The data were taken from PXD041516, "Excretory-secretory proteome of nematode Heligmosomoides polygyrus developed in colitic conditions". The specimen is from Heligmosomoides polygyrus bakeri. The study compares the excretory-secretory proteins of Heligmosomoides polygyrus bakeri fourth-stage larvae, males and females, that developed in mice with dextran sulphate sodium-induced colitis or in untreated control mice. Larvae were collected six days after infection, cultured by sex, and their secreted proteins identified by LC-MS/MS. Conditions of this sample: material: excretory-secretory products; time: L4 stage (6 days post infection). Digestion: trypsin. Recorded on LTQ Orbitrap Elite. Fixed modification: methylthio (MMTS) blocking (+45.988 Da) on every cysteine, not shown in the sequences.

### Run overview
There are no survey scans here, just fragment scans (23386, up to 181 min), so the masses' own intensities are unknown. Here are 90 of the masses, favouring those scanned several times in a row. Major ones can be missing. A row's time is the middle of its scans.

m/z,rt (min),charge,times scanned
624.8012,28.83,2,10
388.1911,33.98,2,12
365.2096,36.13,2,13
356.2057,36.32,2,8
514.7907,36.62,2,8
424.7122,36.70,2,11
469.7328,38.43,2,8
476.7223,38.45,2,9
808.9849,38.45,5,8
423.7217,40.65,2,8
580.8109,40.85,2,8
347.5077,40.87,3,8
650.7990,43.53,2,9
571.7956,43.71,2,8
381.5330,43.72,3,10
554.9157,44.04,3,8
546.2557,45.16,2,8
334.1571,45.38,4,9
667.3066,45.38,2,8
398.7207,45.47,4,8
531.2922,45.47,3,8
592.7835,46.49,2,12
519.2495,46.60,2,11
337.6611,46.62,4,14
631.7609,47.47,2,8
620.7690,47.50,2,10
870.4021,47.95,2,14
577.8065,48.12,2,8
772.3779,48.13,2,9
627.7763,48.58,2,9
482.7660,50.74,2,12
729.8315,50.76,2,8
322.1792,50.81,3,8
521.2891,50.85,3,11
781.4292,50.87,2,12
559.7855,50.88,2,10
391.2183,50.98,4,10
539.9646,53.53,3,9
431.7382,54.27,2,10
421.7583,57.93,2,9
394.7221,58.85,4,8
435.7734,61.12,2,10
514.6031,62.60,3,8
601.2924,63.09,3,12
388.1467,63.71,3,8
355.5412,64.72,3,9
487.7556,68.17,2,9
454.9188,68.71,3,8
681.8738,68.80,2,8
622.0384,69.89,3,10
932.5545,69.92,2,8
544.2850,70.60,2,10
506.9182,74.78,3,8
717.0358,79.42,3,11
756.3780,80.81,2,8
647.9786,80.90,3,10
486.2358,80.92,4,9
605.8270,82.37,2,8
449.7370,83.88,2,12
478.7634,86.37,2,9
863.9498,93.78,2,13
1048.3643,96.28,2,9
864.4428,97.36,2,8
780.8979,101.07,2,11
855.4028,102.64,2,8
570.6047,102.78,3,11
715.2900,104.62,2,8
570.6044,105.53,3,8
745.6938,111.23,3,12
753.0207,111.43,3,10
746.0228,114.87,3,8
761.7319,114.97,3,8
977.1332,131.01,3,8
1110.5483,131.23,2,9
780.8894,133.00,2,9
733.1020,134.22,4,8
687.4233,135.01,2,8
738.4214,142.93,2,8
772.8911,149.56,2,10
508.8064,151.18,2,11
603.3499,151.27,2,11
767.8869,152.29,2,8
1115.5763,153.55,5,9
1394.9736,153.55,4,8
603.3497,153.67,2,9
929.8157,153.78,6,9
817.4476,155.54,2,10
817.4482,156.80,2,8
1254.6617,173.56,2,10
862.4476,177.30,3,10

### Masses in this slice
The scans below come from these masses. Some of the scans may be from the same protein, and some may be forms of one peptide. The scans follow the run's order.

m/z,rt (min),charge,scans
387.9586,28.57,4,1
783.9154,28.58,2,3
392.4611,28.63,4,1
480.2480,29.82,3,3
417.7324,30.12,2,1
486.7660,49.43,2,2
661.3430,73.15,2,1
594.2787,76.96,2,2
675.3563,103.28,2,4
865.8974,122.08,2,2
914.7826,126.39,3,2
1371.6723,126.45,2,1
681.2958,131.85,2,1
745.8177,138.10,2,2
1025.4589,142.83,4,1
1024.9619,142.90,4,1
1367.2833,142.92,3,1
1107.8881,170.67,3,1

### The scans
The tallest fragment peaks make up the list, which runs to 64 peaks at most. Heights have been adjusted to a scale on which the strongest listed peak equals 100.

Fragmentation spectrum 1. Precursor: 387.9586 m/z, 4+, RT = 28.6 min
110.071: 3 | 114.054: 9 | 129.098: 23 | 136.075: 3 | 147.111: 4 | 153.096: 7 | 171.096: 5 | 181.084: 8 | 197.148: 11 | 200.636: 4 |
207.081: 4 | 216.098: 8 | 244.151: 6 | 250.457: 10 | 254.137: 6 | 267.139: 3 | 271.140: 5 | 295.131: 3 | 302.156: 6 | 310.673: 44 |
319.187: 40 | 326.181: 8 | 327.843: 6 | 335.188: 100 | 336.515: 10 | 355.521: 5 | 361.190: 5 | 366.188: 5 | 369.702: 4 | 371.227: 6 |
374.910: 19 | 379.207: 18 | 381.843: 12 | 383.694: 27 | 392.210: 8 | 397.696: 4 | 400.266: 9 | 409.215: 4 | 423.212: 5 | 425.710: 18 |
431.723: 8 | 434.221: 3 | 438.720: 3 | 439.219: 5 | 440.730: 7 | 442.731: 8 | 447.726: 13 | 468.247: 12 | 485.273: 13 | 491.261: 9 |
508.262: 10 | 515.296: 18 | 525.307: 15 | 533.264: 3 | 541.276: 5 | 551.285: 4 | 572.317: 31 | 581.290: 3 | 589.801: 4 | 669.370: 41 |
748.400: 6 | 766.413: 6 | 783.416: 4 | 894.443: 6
Peak labels:
147.111	y1
200.636	y3^2
216.098	internal-TN
326.181	y6-H2O^2
327.843	y9^3
335.188	y6^2
355.521	y10^3
371.227	b3
383.694	y7-NH3^2
392.210	y7^2
400.266	y3
431.723	b8-H2O^2
434.221	y8-NH3^2
440.730	b8^2
442.731	y8^2
468.247	b13^3
485.273	b4
491.261	y9^2
515.296	y4
551.285	b5-NH3
572.317	y5
581.290	y11-NH3^2
589.801	y11^2
669.370	y6
748.400	b7-H2O
766.413	b7
783.416	y7
Best hit: KIENT(-h2o)PTNPGDRPK
Estimated probability: 90%
From: Peptidyl-prolyl cis-trans isomerase (HPBE_LOCUS18682, A0A183G9Q2)

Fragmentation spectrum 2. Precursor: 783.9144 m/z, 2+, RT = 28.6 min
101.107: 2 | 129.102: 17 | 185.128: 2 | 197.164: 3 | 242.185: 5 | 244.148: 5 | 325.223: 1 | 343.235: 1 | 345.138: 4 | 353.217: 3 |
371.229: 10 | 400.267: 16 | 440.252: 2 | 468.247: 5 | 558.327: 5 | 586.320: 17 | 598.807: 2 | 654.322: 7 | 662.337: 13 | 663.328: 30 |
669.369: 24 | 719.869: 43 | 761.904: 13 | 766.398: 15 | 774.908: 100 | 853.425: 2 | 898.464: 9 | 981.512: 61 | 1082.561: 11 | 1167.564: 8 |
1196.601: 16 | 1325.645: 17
Against scan 1, the neutral mass is about 18.01 Da heavier. Shared peaks include scan 1's b3, y3 and y6. Moved by the same mass, divided by the ion's charge: that scan's y11^2 to 598.807.
Peak labels:
101.107	a1
129.102	y1-H2O
242.185	b2
343.235	a3
345.138	internal-ENT
353.217	b3-H2O
371.229	b3
400.267	y3
468.247	b4-NH3
558.327	a5
586.320	b5
598.807	y11^2
654.322	y12-H2O^2
662.337	b12^2
663.328	y12^2
669.369	y6
719.869	y13^2
774.908	precursor-H2O^2
898.464	b8
981.512	y9
1082.561	y10
1167.564	b11
1196.601	y11
1325.645	y12
Best hit: KIENTPTNPGDRPK
Estimated probability: 99%
From: Peptidyl-prolyl cis-trans isomerase (HPBE_LOCUS18682, A0A183G9Q2)

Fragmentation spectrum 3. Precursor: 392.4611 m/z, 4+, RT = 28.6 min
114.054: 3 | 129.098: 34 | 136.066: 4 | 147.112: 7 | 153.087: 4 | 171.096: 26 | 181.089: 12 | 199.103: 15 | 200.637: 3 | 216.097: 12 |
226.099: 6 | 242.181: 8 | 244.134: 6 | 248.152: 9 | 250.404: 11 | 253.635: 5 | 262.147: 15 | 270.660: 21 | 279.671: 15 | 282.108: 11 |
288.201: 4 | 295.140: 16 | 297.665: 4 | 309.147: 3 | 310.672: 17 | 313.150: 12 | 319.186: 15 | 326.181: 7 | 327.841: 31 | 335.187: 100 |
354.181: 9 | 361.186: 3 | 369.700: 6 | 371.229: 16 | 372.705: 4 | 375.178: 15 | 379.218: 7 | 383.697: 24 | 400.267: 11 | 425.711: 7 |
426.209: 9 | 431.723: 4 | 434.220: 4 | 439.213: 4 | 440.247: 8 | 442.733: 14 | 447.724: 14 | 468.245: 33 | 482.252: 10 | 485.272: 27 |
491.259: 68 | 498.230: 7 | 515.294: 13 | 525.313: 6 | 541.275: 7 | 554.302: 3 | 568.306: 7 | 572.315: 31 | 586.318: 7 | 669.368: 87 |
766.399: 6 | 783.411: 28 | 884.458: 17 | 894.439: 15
The same neutral mass as scan 2, in a different charge state and at about the same time. The peaks in common include scan 2's b3, b5, y3 and y6.
Peak labels:
147.112	y1
200.637	y3^2
216.097	internal-NT
295.140	internal-NTP-H2O
313.150	internal-NTP
326.181	y6-H2O^2
327.841	y9^3
335.187	y6^2
371.229	b3
383.697	y7-NH3^2
400.267	y3
426.209	internal-PGDR
434.220	y8-NH3^2
442.733	y8^2
468.245	b4-NH3
482.252	y9-H2O^2
485.272	b4
491.259	y9^2
515.294	y4
554.302	y5-H2O
568.306	b5-H2O
572.315	y5
586.318	b5
669.368	y6
783.411	y7
884.458	y8
Best hit: KIENTPTNPGDRPK
Estimated probability: 99%
From: Peptidyl-prolyl cis-trans isomerase (HPBE_LOCUS18682, A0A183G9Q2)

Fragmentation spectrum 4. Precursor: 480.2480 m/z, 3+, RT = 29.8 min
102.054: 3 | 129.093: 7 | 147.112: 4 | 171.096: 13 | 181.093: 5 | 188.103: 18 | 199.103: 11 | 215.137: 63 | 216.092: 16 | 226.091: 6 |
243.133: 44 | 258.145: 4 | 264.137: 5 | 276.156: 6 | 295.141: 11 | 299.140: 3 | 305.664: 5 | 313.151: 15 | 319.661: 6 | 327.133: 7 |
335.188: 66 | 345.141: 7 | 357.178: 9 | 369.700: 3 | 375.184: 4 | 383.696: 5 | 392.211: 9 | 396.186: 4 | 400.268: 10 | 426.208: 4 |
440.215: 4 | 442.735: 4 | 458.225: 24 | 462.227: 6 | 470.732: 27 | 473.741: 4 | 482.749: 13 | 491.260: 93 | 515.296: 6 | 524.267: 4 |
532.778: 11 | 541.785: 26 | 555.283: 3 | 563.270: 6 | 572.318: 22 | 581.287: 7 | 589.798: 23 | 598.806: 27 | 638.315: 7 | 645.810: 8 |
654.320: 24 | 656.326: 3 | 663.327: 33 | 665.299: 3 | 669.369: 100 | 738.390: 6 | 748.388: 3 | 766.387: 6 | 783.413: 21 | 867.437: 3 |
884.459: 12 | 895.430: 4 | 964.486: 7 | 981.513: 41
Compared with scan 2, this peptide measures about 128.09 Da lighter. The peaks in common include scan 2's y3, y6, y9, y11^2 and y12^2. Shifted by that mass: that scan's b3 to 243.133 (b2 here), b5 to 458.225 (b4 here).
Peak labels:
102.054	imm. E
147.112	y1
215.137	a2
243.133	b2
295.141	internal-NTP-H2O
313.151	internal-NTP
327.133	internal-ENT-H2O
335.188	y6^2
345.141	internal-ENT
357.178	b3
383.696	y7-NH3^2
392.211	y7^2
400.268	y3
426.208	internal-PGDR
440.215	b4-H2O
442.735	y8^2
458.225	b4
482.749	y9-NH3^2
491.260	y9^2
515.296	y4
532.778	y10-H2O^2
541.785	y10^2
555.283	b5
572.318	y5
589.798	y11-H2O^2
598.806	y11^2
638.315	b6-H2O
654.320	y12-H2O^2
656.326	b6
663.327	y12^2
669.369	y6
766.387	y7-NH3
783.413	y7
884.459	y8
964.486	y9-NH3
981.513	y9
Best hit: IENTPTNPGDRPK
Estimated probability: 99%
From: Peptidyl-prolyl cis-trans isomerase (HPBE_LOCUS18682, A0A183G9Q2)

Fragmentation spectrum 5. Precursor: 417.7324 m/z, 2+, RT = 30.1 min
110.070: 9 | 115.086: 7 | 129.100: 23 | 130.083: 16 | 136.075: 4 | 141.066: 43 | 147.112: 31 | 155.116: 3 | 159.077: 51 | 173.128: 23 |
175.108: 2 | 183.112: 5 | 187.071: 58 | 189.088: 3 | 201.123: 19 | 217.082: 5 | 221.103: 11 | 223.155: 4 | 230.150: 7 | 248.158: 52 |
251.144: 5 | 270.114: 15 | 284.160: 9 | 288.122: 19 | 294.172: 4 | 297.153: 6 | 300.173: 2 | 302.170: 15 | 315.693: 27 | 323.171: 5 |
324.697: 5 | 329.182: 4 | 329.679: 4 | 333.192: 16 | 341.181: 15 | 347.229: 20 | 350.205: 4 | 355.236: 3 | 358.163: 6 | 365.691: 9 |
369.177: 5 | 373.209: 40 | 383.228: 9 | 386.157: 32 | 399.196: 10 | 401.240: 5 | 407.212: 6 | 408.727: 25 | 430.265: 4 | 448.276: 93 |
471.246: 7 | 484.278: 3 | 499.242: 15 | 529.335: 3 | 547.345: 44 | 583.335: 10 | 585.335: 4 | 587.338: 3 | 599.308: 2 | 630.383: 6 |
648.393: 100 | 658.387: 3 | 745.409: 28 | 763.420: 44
Peak labels:
147.112	y1
159.077	a2
173.128	internal-TV-CO
183.112	internal-TV-H2O
187.071	b2
189.088	internal-DT-CO
201.123	internal-TV
217.082	internal-DT
230.150	y2-H2O
248.158	y2
284.160	internal-TVT-H2O
288.122	b3
302.170	internal-TVT
315.693	y6-H2O^2
324.697	y6^2
347.229	y3
369.177	b4-H2O
373.209	y7-H2O^2
401.240	internal-TVTV
408.727	precursor-H2O^2
430.265	y4-H2O
448.276	y4
529.335	y5-H2O
547.345	y5
630.383	y6-H2O
648.393	y6
745.409	y7-H2O
763.420	y7
Best hit: ADTVTVTK
Estimated probability: 99%
From: Peptidyl-prolyl cis-trans isomerase (HPBE_LOCUS18682, A0A183G9Q2)

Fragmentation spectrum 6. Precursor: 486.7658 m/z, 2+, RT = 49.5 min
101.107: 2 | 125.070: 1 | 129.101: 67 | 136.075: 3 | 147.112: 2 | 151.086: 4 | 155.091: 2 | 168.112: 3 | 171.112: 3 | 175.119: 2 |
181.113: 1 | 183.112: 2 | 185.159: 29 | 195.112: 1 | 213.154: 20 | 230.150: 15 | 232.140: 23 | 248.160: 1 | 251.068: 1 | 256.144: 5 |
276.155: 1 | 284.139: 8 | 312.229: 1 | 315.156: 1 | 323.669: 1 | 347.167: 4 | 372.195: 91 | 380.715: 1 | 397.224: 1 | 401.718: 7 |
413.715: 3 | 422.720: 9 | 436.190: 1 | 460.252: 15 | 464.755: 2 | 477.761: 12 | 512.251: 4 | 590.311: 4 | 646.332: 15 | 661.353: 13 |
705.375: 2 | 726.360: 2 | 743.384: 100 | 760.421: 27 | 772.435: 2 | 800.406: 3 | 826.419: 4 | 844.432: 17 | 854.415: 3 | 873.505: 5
Peak labels:
101.107	a1
175.119	y1
230.150	b2
232.140	y2
256.144	internal-PW-CO
284.139	internal-PW
315.156	y5-NH3^2
323.669	y5^2
347.167	y3
372.195	y6^2
397.224	internal-PWL
413.715	y7-H2O^2
422.720	y7^2
460.252	y4
477.761	precursor-H2O^2
512.251	internal-PWLD
646.332	y5
726.360	y6-NH3
743.384	y6
826.419	y7-H2O
844.432	y7
Best hit: KTPWLDGR
Estimated probability: 99%
From: Peptidyl-prolyl cis-trans isomerase (HPBE_LOCUS18682, A0A183G9Q2)

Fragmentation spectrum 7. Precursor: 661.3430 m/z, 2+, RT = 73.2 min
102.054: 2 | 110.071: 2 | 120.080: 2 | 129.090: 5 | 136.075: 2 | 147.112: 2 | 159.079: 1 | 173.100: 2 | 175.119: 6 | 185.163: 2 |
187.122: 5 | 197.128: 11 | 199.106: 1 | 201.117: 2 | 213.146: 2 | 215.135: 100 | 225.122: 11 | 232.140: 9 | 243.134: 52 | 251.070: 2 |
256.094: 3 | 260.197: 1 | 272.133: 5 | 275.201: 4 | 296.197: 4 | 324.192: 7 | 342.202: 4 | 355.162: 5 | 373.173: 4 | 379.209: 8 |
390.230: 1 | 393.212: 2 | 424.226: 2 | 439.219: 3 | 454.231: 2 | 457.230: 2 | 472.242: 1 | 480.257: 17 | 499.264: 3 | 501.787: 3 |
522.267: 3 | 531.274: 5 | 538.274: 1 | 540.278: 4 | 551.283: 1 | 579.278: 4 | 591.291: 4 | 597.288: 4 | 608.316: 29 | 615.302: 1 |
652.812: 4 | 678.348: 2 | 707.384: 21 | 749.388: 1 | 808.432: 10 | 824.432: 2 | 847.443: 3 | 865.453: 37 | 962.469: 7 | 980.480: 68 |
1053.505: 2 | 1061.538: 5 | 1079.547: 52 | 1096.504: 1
Peak labels:
102.054	a1
120.080	imm. F
175.119	y1
225.122	b2-H2O
232.140	y2
243.134	b2
324.192	b3-H2O
342.202	b3
373.173	internal-VDGT
379.209	y3
424.226	y8-H2O^2
439.219	b4-H2O
457.230	b4
480.257	y4
531.274	y10-H2O^2
540.278	y10^2
591.291	y5-NH3
597.288	b6-H2O
608.316	y5
615.302	b6
707.384	y6
808.432	y7
847.443	y8-H2O
865.453	y8
962.469	y9-H2O
980.480	y9
1061.538	y10-H2O
1079.547	y10
Best hit: EIVDGTVQTFGR
Estimated probability: 99%
From: HTH_48 domain-containing protein (HPBE_LOCUS15560, A0A183G2M0)

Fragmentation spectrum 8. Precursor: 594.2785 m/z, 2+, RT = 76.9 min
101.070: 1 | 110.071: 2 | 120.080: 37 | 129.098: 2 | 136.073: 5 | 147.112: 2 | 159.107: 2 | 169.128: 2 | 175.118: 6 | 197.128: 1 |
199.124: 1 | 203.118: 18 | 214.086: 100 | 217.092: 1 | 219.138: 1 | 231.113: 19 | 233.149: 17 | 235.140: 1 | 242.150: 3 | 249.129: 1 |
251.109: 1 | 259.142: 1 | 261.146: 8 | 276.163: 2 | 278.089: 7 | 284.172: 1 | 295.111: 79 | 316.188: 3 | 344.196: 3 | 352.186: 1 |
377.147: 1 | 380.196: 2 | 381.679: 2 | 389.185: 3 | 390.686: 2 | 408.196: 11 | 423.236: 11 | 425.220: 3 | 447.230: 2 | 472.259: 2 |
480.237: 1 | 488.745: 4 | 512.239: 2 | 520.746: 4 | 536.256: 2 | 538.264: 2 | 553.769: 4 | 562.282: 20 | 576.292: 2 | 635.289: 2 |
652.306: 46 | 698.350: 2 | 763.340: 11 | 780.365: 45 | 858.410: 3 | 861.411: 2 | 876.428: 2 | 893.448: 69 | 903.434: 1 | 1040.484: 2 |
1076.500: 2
Peak labels:
101.070	imm. Q
120.080	imm. F
175.118	y1
231.113	b2-CH4SO
242.150	internal-IQ
259.142	y2-NH3
276.163	y2
295.111	b2
344.196	b3-CH4SO
377.147	internal-GGDF
381.679	y7-H2O^2
389.185	internal-M(ox)IQ
390.686	y7^2
408.196	b3
423.236	y3
447.230	y8^2
472.259	b4-CH4SO
488.745	y9-CH4SO^2
520.746	y9^2
536.256	b4
538.264	y4
562.282	precursor-CH4SO^2
652.306	y6
763.340	y7-NH3
780.365	y7
876.428	y8-NH3
893.448	y8
1040.484	y9
Best hit: FM(ox)IQGGDFTR
Estimated probability: 99%
From: Peptidyl-prolyl cis-trans isomerase (HPBE_LOCUS18682, A0A183G9Q2)

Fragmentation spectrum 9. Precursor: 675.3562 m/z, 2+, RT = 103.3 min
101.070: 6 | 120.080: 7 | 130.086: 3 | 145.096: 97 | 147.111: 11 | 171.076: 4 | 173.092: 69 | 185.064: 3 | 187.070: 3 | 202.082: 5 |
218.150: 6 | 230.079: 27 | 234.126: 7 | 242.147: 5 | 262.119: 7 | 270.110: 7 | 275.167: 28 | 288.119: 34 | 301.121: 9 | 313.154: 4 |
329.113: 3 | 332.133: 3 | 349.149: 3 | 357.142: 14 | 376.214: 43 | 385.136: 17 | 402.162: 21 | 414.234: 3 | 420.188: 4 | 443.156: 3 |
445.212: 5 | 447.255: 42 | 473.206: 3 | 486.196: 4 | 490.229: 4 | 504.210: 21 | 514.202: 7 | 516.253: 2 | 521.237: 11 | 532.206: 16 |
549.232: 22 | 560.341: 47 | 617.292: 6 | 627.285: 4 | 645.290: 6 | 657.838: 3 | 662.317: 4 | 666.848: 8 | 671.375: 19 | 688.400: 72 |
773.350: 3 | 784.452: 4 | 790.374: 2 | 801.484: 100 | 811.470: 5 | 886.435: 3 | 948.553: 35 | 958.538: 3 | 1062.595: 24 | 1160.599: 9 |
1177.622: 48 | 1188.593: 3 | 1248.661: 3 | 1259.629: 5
Peak labels:
101.070	imm. Q
120.080	imm. F
130.086	y1-NH3
145.096	a2
147.111	y1
173.092	b2
187.070	internal-AD
202.082	internal-DN-CO
218.150	y2
230.079	internal-DN
234.126	internal-NF-CO
262.119	internal-NF
270.110	b3-H2O
288.119	b3
385.136	b4-NH3
402.162	b4
414.234	internal-QLAT
447.255	y5
490.229	internal-DNFL
521.237	a5
532.206	b5-NH3
549.232	b5
560.341	y6
645.290	b6-NH3
662.317	b6
666.848	precursor-NH3^2
671.375	y7-NH3
688.400	y7
773.350	b7-NH3
784.452	y8-NH3
790.374	b7
801.484	y8
886.435	b8-NH3
948.553	y9
1062.595	y10
1160.599	y11-NH3
1177.622	y11
1248.661	y12
Best hit: TADNFLQLATGAK
Estimated probability: 99%
From: Peptidyl-prolyl cis-trans isomerase (HPBE_LOCUS18682, A0A183G9Q2)

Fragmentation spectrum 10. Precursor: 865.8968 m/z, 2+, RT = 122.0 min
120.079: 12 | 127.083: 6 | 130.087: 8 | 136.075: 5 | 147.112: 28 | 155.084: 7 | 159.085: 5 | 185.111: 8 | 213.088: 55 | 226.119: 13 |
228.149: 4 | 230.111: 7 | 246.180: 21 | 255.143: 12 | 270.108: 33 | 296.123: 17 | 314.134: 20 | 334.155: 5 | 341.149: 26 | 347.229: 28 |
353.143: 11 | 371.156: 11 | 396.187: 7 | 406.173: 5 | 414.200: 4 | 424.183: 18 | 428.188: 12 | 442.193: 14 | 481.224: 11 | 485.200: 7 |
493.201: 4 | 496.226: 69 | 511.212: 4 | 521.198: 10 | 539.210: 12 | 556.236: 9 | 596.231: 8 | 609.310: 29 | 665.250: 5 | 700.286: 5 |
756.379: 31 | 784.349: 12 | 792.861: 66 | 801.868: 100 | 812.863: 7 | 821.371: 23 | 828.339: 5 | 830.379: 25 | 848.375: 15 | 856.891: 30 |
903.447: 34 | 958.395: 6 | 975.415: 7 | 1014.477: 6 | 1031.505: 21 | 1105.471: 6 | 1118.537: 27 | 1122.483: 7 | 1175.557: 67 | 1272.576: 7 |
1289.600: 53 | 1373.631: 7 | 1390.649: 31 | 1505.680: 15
Peak labels:
120.079	imm. F
130.087	y1-NH3
147.112	y1
213.088	internal-PD
226.119	b3
246.180	y2
270.108	internal-GPD
296.123	internal-PDT-H2O
314.134	internal-PDT
341.149	b4
347.229	y3
371.156	internal-GPDT
414.200	a5
424.183	b5-H2O
442.193	b5
485.200	internal-PDTNG
496.226	y4
539.210	b6-NH3
556.236	b6
596.231	b7-NH3
609.310	y5
700.286	b8
756.379	y6
792.861	y14-H2O^2
801.868	y14^2
821.371	y15-H2O^2
830.379	y15^2
856.891	precursor-H2O^2
903.447	y7
958.395	b10-NH3
975.415	b10
1014.477	y8-NH3
1031.505	y8
1118.537	y9
1122.483	b11
1175.557	y10
1272.576	y11-NH3
1289.600	y11
1373.631	y12-NH3
1390.649	y12
1505.680	y13
Best hit: AGPDTNGSQFFICTVK
Estimated probability: 99%
From: Peptidyl-prolyl cis-trans isomerase (HPBE_LOCUS18682, A0A183G9Q2)

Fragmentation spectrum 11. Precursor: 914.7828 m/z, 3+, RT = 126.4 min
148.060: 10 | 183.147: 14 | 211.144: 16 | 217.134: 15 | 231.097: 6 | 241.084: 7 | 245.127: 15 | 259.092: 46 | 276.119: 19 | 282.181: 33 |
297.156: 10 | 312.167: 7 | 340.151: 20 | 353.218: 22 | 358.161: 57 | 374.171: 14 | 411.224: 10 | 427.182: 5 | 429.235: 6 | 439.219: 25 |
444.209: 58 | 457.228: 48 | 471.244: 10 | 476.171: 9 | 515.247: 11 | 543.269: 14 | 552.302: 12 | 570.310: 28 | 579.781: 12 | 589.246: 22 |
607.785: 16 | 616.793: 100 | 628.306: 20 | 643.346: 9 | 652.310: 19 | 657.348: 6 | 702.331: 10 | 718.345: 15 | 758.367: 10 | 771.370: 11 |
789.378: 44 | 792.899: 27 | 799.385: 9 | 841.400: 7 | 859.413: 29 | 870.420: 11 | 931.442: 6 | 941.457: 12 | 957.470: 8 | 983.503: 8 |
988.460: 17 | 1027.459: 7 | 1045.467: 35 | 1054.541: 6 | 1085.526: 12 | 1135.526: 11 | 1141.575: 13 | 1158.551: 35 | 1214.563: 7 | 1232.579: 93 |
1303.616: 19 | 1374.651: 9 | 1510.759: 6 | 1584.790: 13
Peak labels:
148.060	y1
211.144	internal-LP
217.134	internal-PF-CO
231.097	a2
241.084	b2-H2O
245.127	internal-PF
259.092	b2
276.119	y2
282.181	internal-PLA
297.156	internal-PAQ
340.151	b3-H2O
353.218	internal-PLAA
358.161	b3
374.171	internal-PFE
427.182	y4-NH3
429.235	a4
439.219	b4-H2O
444.209	y4
457.228	b4
515.247	y5
552.302	b5-H2O
570.310	b5
607.785	y11-H2O^2
616.793	y11^2
643.346	y6
652.310	y12^2
657.348	b6
718.345	internal-PFETDK
758.367	y7
792.899	y15^2
841.400	b8-H2O
988.460	y9
1027.459	b10-H2O
1045.467	b10
1135.526	y10
1158.551	b11
1214.563	y11-H2O
1232.579	y11
1303.616	y12
1374.651	y13
1510.759	b15
1584.790	y15
Best hit: EEVVISDSGELPLAAPFETDKAPAQE
Estimated probability: 99%
From: Peptidyl-prolyl cis-trans isomerase (HPBE_LOCUS18682, A0A183G9Q2)

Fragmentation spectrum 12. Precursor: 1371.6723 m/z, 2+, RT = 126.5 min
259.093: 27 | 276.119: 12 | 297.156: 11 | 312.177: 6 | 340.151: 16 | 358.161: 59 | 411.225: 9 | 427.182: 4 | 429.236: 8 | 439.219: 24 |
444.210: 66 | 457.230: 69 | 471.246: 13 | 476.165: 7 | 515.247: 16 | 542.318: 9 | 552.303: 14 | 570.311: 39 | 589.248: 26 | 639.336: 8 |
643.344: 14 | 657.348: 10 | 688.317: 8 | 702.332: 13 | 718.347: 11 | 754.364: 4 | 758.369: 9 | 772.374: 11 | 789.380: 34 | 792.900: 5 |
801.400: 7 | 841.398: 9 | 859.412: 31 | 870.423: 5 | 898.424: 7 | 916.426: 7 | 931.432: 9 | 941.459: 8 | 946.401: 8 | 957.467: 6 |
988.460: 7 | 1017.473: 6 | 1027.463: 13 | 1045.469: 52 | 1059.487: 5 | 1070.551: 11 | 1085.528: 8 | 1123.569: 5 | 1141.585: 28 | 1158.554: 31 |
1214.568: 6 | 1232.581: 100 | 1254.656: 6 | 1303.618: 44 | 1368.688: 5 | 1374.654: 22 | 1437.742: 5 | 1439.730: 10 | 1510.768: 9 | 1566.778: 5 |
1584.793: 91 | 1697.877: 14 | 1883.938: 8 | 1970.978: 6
Same neutral mass as scan 11, at another charge and at about the same time. Shared peaks include that scan's y6, y7, y9, y11, y12, y13, y15 and y15^2.
Peak labels:
259.093	b2
276.119	y2
297.156	internal-PAQ
340.151	b3-H2O
358.161	b3
427.182	y4-NH3
429.236	a4
439.219	b4-H2O
444.210	y4
457.230	b4
515.247	y5
542.318	a5
552.303	b5-H2O
570.311	b5
639.336	b6-H2O
643.344	y6
657.348	b6
718.347	internal-PFETDK
754.364	b7-H2O
758.369	y7
772.374	b7
792.900	y15^2
841.398	b8-H2O
859.412	b8
898.424	b9-H2O
916.426	b9
988.460	y9
1017.473	a10
1027.463	b10-H2O
1045.469	b10
1158.554	b11
1214.568	y11-H2O
1232.581	y11
1303.618	y12
1368.688	b13
1374.654	y13
1439.730	b14
1510.768	b15
1566.778	y15-H2O
1584.793	y15
1697.877	y16
1883.938	b18
1970.978	y19
Best hit: EEVVISDSGELPLAAPFETDKAPAQE
Estimated probability: 99%
From: Peptidyl-prolyl cis-trans isomerase (HPBE_LOCUS18682, A0A183G9Q2)

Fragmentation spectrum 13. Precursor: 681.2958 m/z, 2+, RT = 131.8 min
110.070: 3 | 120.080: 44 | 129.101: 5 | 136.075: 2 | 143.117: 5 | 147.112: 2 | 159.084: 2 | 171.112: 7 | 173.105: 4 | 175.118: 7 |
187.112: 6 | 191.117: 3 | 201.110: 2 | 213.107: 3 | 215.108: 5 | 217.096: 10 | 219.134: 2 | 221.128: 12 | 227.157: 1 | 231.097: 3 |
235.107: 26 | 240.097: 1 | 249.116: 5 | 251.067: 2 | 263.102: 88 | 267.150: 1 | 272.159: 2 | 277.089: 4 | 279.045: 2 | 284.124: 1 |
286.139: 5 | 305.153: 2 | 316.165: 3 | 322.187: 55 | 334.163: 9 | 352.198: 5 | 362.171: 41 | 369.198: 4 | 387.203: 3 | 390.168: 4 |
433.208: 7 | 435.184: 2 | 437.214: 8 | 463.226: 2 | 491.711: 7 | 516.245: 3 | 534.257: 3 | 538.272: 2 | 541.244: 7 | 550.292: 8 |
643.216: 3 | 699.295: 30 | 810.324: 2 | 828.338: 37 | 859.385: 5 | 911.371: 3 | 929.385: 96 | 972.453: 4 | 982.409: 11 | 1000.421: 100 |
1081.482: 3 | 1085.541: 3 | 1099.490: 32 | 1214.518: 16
Peak labels:
120.080	imm. F
143.117	internal-VA-CO
171.112	internal-VA
175.118	y1
231.097	internal-TE
235.107	a2
263.102	b2
272.159	internal-VAT
279.045	internal-EC
286.139	internal-DVA
322.187	y2
362.171	b3
433.208	b4
437.214	y3
491.711	y8-H2O^2
516.245	b5-H2O
534.257	b5
541.244	y9-H2O^2
699.295	y5
810.324	y6-H2O
828.338	y6
911.371	y7-H2O
929.385	y7
982.409	y8-H2O
1000.421	y8
1081.482	y9-H2O
1099.490	y9
1214.518	y10
Best hit: FDVATECLDFR
Estimated probability: 99%
From: SERPIN domain-containing protein (HPBE_LOCUS3451, A0A183FBA8)

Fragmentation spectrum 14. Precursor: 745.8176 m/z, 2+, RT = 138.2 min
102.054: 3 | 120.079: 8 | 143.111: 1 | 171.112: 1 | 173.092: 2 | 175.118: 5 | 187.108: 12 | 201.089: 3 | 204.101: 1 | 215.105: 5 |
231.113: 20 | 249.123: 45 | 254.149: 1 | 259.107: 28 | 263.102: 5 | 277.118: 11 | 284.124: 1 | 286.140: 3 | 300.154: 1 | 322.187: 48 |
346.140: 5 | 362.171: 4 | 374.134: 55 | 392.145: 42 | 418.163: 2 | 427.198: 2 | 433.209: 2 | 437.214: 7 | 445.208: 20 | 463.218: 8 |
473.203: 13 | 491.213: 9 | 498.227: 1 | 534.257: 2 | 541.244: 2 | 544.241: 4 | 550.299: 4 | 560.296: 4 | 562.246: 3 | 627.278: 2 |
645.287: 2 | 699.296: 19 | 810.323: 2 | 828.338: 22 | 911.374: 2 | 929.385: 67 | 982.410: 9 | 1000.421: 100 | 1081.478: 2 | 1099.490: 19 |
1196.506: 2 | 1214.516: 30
Against scan 13, this peptide measures about 129.04 Da heavier. The peaks in common include that scan's y2, y3, y5, y6, y7, y8, y9 and y10. Moved by the same mass: scan 13's b2 to 392.145 (b3 here), b3 to 491.213 (b4 here), b4 to 562.246 (b5 here).
Peak labels:
102.054	a1
120.079	imm. F
171.112	internal-VA
173.092	internal-AT
175.118	y1
249.123	a2
259.107	b2-H2O
263.102	internal-FD
277.118	b2
286.140	internal-DVA
322.187	y2
362.171	internal-FDV
374.134	b3-H2O
392.145	b3
433.209	internal-FDVA
437.214	y3
463.218	a4
473.203	b4-H2O
491.213	b4
534.257	a5
541.244	y9-H2O^2
544.241	b5-H2O
550.299	y4
562.246	b5
645.287	b6-H2O
699.296	y5
810.323	y6-H2O
828.338	y6
911.374	y7-H2O
929.385	y7
982.410	y8-H2O
1000.421	y8
1081.478	y9-H2O
1099.490	y9
1196.506	y10-H2O
1214.516	y10
Best hit: EFDVATECLDFR
Estimated probability: 99%
From: SERPIN domain-containing protein (HPBE_LOCUS3451, A0A183FBA8)

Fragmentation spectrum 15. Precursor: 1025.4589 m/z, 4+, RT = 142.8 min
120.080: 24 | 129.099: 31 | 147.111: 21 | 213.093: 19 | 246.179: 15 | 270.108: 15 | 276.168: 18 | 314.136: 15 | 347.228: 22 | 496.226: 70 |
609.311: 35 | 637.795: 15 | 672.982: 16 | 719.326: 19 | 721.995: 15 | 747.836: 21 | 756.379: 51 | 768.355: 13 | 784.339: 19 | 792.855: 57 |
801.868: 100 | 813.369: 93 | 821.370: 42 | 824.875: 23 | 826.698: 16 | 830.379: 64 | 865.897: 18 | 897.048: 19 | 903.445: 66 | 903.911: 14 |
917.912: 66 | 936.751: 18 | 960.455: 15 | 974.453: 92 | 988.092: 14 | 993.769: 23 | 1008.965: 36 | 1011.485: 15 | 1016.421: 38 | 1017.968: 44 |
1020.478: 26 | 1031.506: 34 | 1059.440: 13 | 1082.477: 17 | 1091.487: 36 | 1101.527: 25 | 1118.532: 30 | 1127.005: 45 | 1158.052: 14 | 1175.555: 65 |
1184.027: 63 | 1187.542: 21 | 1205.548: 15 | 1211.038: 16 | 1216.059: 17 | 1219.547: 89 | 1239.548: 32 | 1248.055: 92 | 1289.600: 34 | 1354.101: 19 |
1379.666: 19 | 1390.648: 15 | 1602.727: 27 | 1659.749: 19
Peak labels:
120.080	imm. F
147.111	y1
246.179	y2
270.108	internal-GPD
276.168	b2
314.136	internal-PDT
347.228	y3
496.226	y4
609.311	y5
637.795	b10^2
719.326	b11^2
747.836	b12^2
756.379	y6
792.855	y14-H2O^2
801.868	y14^2
813.369	b21^3
821.370	y15-H2O^2
824.875	b14^2
830.379	y15^2
865.897	y16^2
903.445	y7
917.912	b15^2
936.751	b25^3
974.453	b16^2
993.769	b27^3
1008.965	b17-H2O^2
1017.968	b17^2
1031.506	y8
1082.477	b18-H2O^2
1091.487	b18^2
1118.532	y9
1127.005	b19^2
1175.555	y10
1184.027	b20^2
1211.038	b21-NH3^2
1219.547	b21^2
1239.548	b22-NH3^2
1248.055	b22^2
1289.600	y11
1354.101	b24^2
1390.648	y12
1602.727	y14
1659.749	y15
Best hit: FKDENFDLQHYGPGWLSM(ox)ANAGPDTNGSQFFICTVK via the M+2 peak
Estimated probability: 90%
From: Peptidyl-prolyl cis-trans isomerase (HPBE_LOCUS18682, A0A183G9Q2)

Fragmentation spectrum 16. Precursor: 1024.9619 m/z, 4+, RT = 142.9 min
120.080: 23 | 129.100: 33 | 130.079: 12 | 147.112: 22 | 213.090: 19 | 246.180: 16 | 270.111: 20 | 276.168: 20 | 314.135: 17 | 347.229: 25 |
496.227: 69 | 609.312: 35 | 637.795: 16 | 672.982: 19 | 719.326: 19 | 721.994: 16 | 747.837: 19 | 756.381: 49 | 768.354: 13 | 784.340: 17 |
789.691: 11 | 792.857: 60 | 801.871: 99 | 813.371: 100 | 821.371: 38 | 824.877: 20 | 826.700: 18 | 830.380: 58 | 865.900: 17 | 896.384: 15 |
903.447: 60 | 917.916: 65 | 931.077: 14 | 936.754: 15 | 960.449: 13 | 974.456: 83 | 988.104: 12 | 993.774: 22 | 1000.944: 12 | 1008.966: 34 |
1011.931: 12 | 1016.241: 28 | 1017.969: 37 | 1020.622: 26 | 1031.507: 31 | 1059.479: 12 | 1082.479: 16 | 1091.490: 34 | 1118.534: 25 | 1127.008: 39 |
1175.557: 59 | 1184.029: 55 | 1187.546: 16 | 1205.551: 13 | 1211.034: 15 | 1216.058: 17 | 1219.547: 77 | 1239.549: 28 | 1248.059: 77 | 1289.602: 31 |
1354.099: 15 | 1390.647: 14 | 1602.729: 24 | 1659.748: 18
Relative to scan 10, the neutral mass is about 2366.04 Da heavier. Shared peaks include scan 10's y7, y8, y9, y10, y11, y12, y14^2 and y15^2.
Peak labels:
120.080	imm. F
147.112	y1
246.180	y2
270.111	internal-GPD
276.168	b2
314.135	internal-PDT
347.229	y3
496.227	y4
609.312	y5
637.795	b10^2
719.326	b11^2
747.837	b12^2
756.381	y6
789.691	b20^3
792.857	y14-H2O^2
801.871	y14^2
813.371	b21^3
821.371	y15-H2O^2
824.877	b14^2
830.380	y15^2
865.900	y16^2
896.384	b7
903.447	y7
917.916	b15^2
936.754	b25^3
974.456	b16^2
993.774	b27^3
1008.966	b17-H2O^2
1017.969	b17^2
1031.507	y8
1082.479	b18-H2O^2
1091.490	b18^2
1118.534	y9
1127.008	b19^2
1175.557	y10
1184.029	b20^2
1211.034	b21-NH3^2
1216.058	y22-H2O^2
1219.547	b21^2
1239.549	b22-NH3^2
1248.059	b22^2
1289.602	y11
1354.099	b24^2
1390.647	y12
1602.729	y14
1659.748	y15
Best hit: FKDENFDLQHYGPGWLSM(ox)ANAGPDTNGSQFFICTVK
Estimated probability: 99%
From: Peptidyl-prolyl cis-trans isomerase (HPBE_LOCUS18682, A0A183G9Q2)

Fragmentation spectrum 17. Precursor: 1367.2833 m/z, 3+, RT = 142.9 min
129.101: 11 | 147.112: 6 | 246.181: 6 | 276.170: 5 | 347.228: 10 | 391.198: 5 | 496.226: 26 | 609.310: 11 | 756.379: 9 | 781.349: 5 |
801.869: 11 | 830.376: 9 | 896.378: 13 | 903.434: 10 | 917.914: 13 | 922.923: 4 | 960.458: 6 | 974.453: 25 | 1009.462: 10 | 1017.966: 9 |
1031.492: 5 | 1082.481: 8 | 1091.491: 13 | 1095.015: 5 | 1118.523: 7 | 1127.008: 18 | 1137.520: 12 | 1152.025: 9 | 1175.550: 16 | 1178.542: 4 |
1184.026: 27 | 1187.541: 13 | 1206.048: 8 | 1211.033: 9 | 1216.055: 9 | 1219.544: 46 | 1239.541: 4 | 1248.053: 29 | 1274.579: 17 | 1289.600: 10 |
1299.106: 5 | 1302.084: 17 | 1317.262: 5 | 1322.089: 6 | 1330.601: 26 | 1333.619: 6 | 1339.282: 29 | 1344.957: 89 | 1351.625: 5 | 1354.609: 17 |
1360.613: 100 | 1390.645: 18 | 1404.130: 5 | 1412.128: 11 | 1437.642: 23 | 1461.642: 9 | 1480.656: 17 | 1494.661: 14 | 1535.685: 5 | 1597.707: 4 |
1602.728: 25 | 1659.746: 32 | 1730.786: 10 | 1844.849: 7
Peak labels:
129.101	y1-H2O
147.112	y1
246.181	y2
276.170	b2
347.228	y3
391.198	b3
496.226	y4
609.310	y5
756.379	y6
781.349	b6
801.869	y14^2
830.376	y15^2
896.378	b7
917.914	b15^2
922.923	y17^2
974.453	b16^2
1009.462	b8
1017.966	b17^2
1082.481	b18-H2O^2
1091.491	b18^2
1127.008	b19^2
1137.520	b9
1175.550	y10
1184.026	b20^2
1211.033	b21-NH3^2
1216.055	y22-H2O^2
1219.544	b21^2
1239.541	b22-NH3^2
1248.053	b22^2
1274.579	b10
1289.600	y11
1302.084	y24^2
1317.262	y35^3
1322.089	y25-NH3^2
1330.601	y25^2
1360.613	precursor-NH3^3
1390.645	y12
1412.128	y26^2
1437.642	b11
1461.642	b26^2
1480.656	y27^2
1494.661	b12
1535.685	y28-H2O^2
1597.707	b29^2
1602.728	y14
1659.746	y15
1730.786	y16
Best hit: FKDENFDLQHYGPGWLSM(ox)ANAGPDTNGSQFFICTVK via the M+3 peak
Estimated probability: 99%
From: Peptidyl-prolyl cis-trans isomerase (HPBE_LOCUS18682, A0A183G9Q2)

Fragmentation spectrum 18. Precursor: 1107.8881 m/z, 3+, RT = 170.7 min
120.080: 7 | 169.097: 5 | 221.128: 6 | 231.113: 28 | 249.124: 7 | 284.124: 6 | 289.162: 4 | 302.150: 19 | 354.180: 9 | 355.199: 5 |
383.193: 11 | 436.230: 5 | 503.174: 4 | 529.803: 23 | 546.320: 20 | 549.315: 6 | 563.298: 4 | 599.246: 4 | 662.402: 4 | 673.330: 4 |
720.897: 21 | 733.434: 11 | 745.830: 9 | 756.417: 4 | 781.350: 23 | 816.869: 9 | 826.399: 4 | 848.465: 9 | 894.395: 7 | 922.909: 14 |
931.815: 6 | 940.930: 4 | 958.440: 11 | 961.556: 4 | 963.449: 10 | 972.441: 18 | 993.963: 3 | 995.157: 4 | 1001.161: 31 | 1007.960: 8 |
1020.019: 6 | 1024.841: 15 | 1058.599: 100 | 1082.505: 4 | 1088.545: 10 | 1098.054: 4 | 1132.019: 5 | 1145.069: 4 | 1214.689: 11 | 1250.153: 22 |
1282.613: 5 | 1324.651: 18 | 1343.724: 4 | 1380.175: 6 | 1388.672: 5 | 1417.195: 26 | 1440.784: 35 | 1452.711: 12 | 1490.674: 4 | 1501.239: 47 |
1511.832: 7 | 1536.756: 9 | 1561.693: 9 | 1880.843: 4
Peak labels: no assignments
Best hit: none found

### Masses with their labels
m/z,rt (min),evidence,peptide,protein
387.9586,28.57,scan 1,KIENT(-h2o)PTNPGDRPK,Peptidyl-prolyl cis-trans isomerase (A0A183G9Q2)
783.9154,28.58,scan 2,KIENTPTNPGDRPK,Peptidyl-prolyl cis-trans isomerase (A0A183G9Q2)
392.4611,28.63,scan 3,KIENTPTNPGDRPK,Peptidyl-prolyl cis-trans isomerase (A0A183G9Q2)
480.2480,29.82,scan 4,IENTPTNPGDRPK,Peptidyl-prolyl cis-trans isomerase (A0A183G9Q2)
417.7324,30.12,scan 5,ADTVTVTK,Peptidyl-prolyl cis-trans isomerase (A0A183G9Q2)
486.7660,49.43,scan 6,KTPWLDGR,Peptidyl-prolyl cis-trans isomerase (A0A183G9Q2)
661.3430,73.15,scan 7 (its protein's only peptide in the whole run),EIVDGTVQTFGR,HTH_48 domain-containing protein (A0A183G2M0) (rests on one peptide)
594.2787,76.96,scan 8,FM(ox)IQGGDFTR,Peptidyl-prolyl cis-trans isomerase (A0A183G9Q2)
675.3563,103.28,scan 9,TADNFLQLATGAK,Peptidyl-prolyl cis-trans isomerase (A0A183G9Q2)
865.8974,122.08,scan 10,AGPDTNGSQFFICTVK,Peptidyl-prolyl cis-trans isomerase (A0A183G9Q2)
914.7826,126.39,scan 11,EEVVISDSGELPLAAPFETDKAPAQE,Peptidyl-prolyl cis-trans isomerase (A0A183G9Q2)
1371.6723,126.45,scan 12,EEVVISDSGELPLAAPFETDKAPAQE,Peptidyl-prolyl cis-trans isomerase (A0A183G9Q2)
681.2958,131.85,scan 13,FDVATECLDFR,SERPIN domain-containing protein (A0A183FBA8)
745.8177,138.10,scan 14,EFDVATECLDFR,SERPIN domain-containing protein (A0A183FBA8)
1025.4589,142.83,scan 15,FKDENFDLQHYGPGWLSM(ox)ANAGPDTNGSQFFICTVK via the M+2 peak,Peptidyl-prolyl cis-trans isomerase (A0A183G9Q2)
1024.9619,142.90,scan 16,FKDENFDLQHYGPGWLSM(ox)ANAGPDTNGSQFFICTVK,Peptidyl-prolyl cis-trans isomerase (A0A183G9Q2)
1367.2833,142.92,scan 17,FKDENFDLQHYGPGWLSM(ox)ANAGPDTNGSQFFICTVK via the M+3 peak,Peptidyl-prolyl cis-trans isomerase (A0A183G9Q2)
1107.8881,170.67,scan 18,unlabelled,-

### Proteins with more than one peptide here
- Scans 1, 2, 3, 4, 5, 6, 8, 9, 10, 11, 12, 15, 16 and 17: 9 peptides of Peptidyl-prolyl cis-trans isomerase (HPBE_LOCUS18682, A0A183G9Q2). These scans cover residues 19-26, 76-88, 104-113, 127-169 and 185-224 of its 224 residues.
- Scans 13 and 14: 2 peptides of SERPIN domain-containing protein (HPBE_LOCUS3451, A0A183FBA8). These scans cover residues 96-107 of its 122 residues.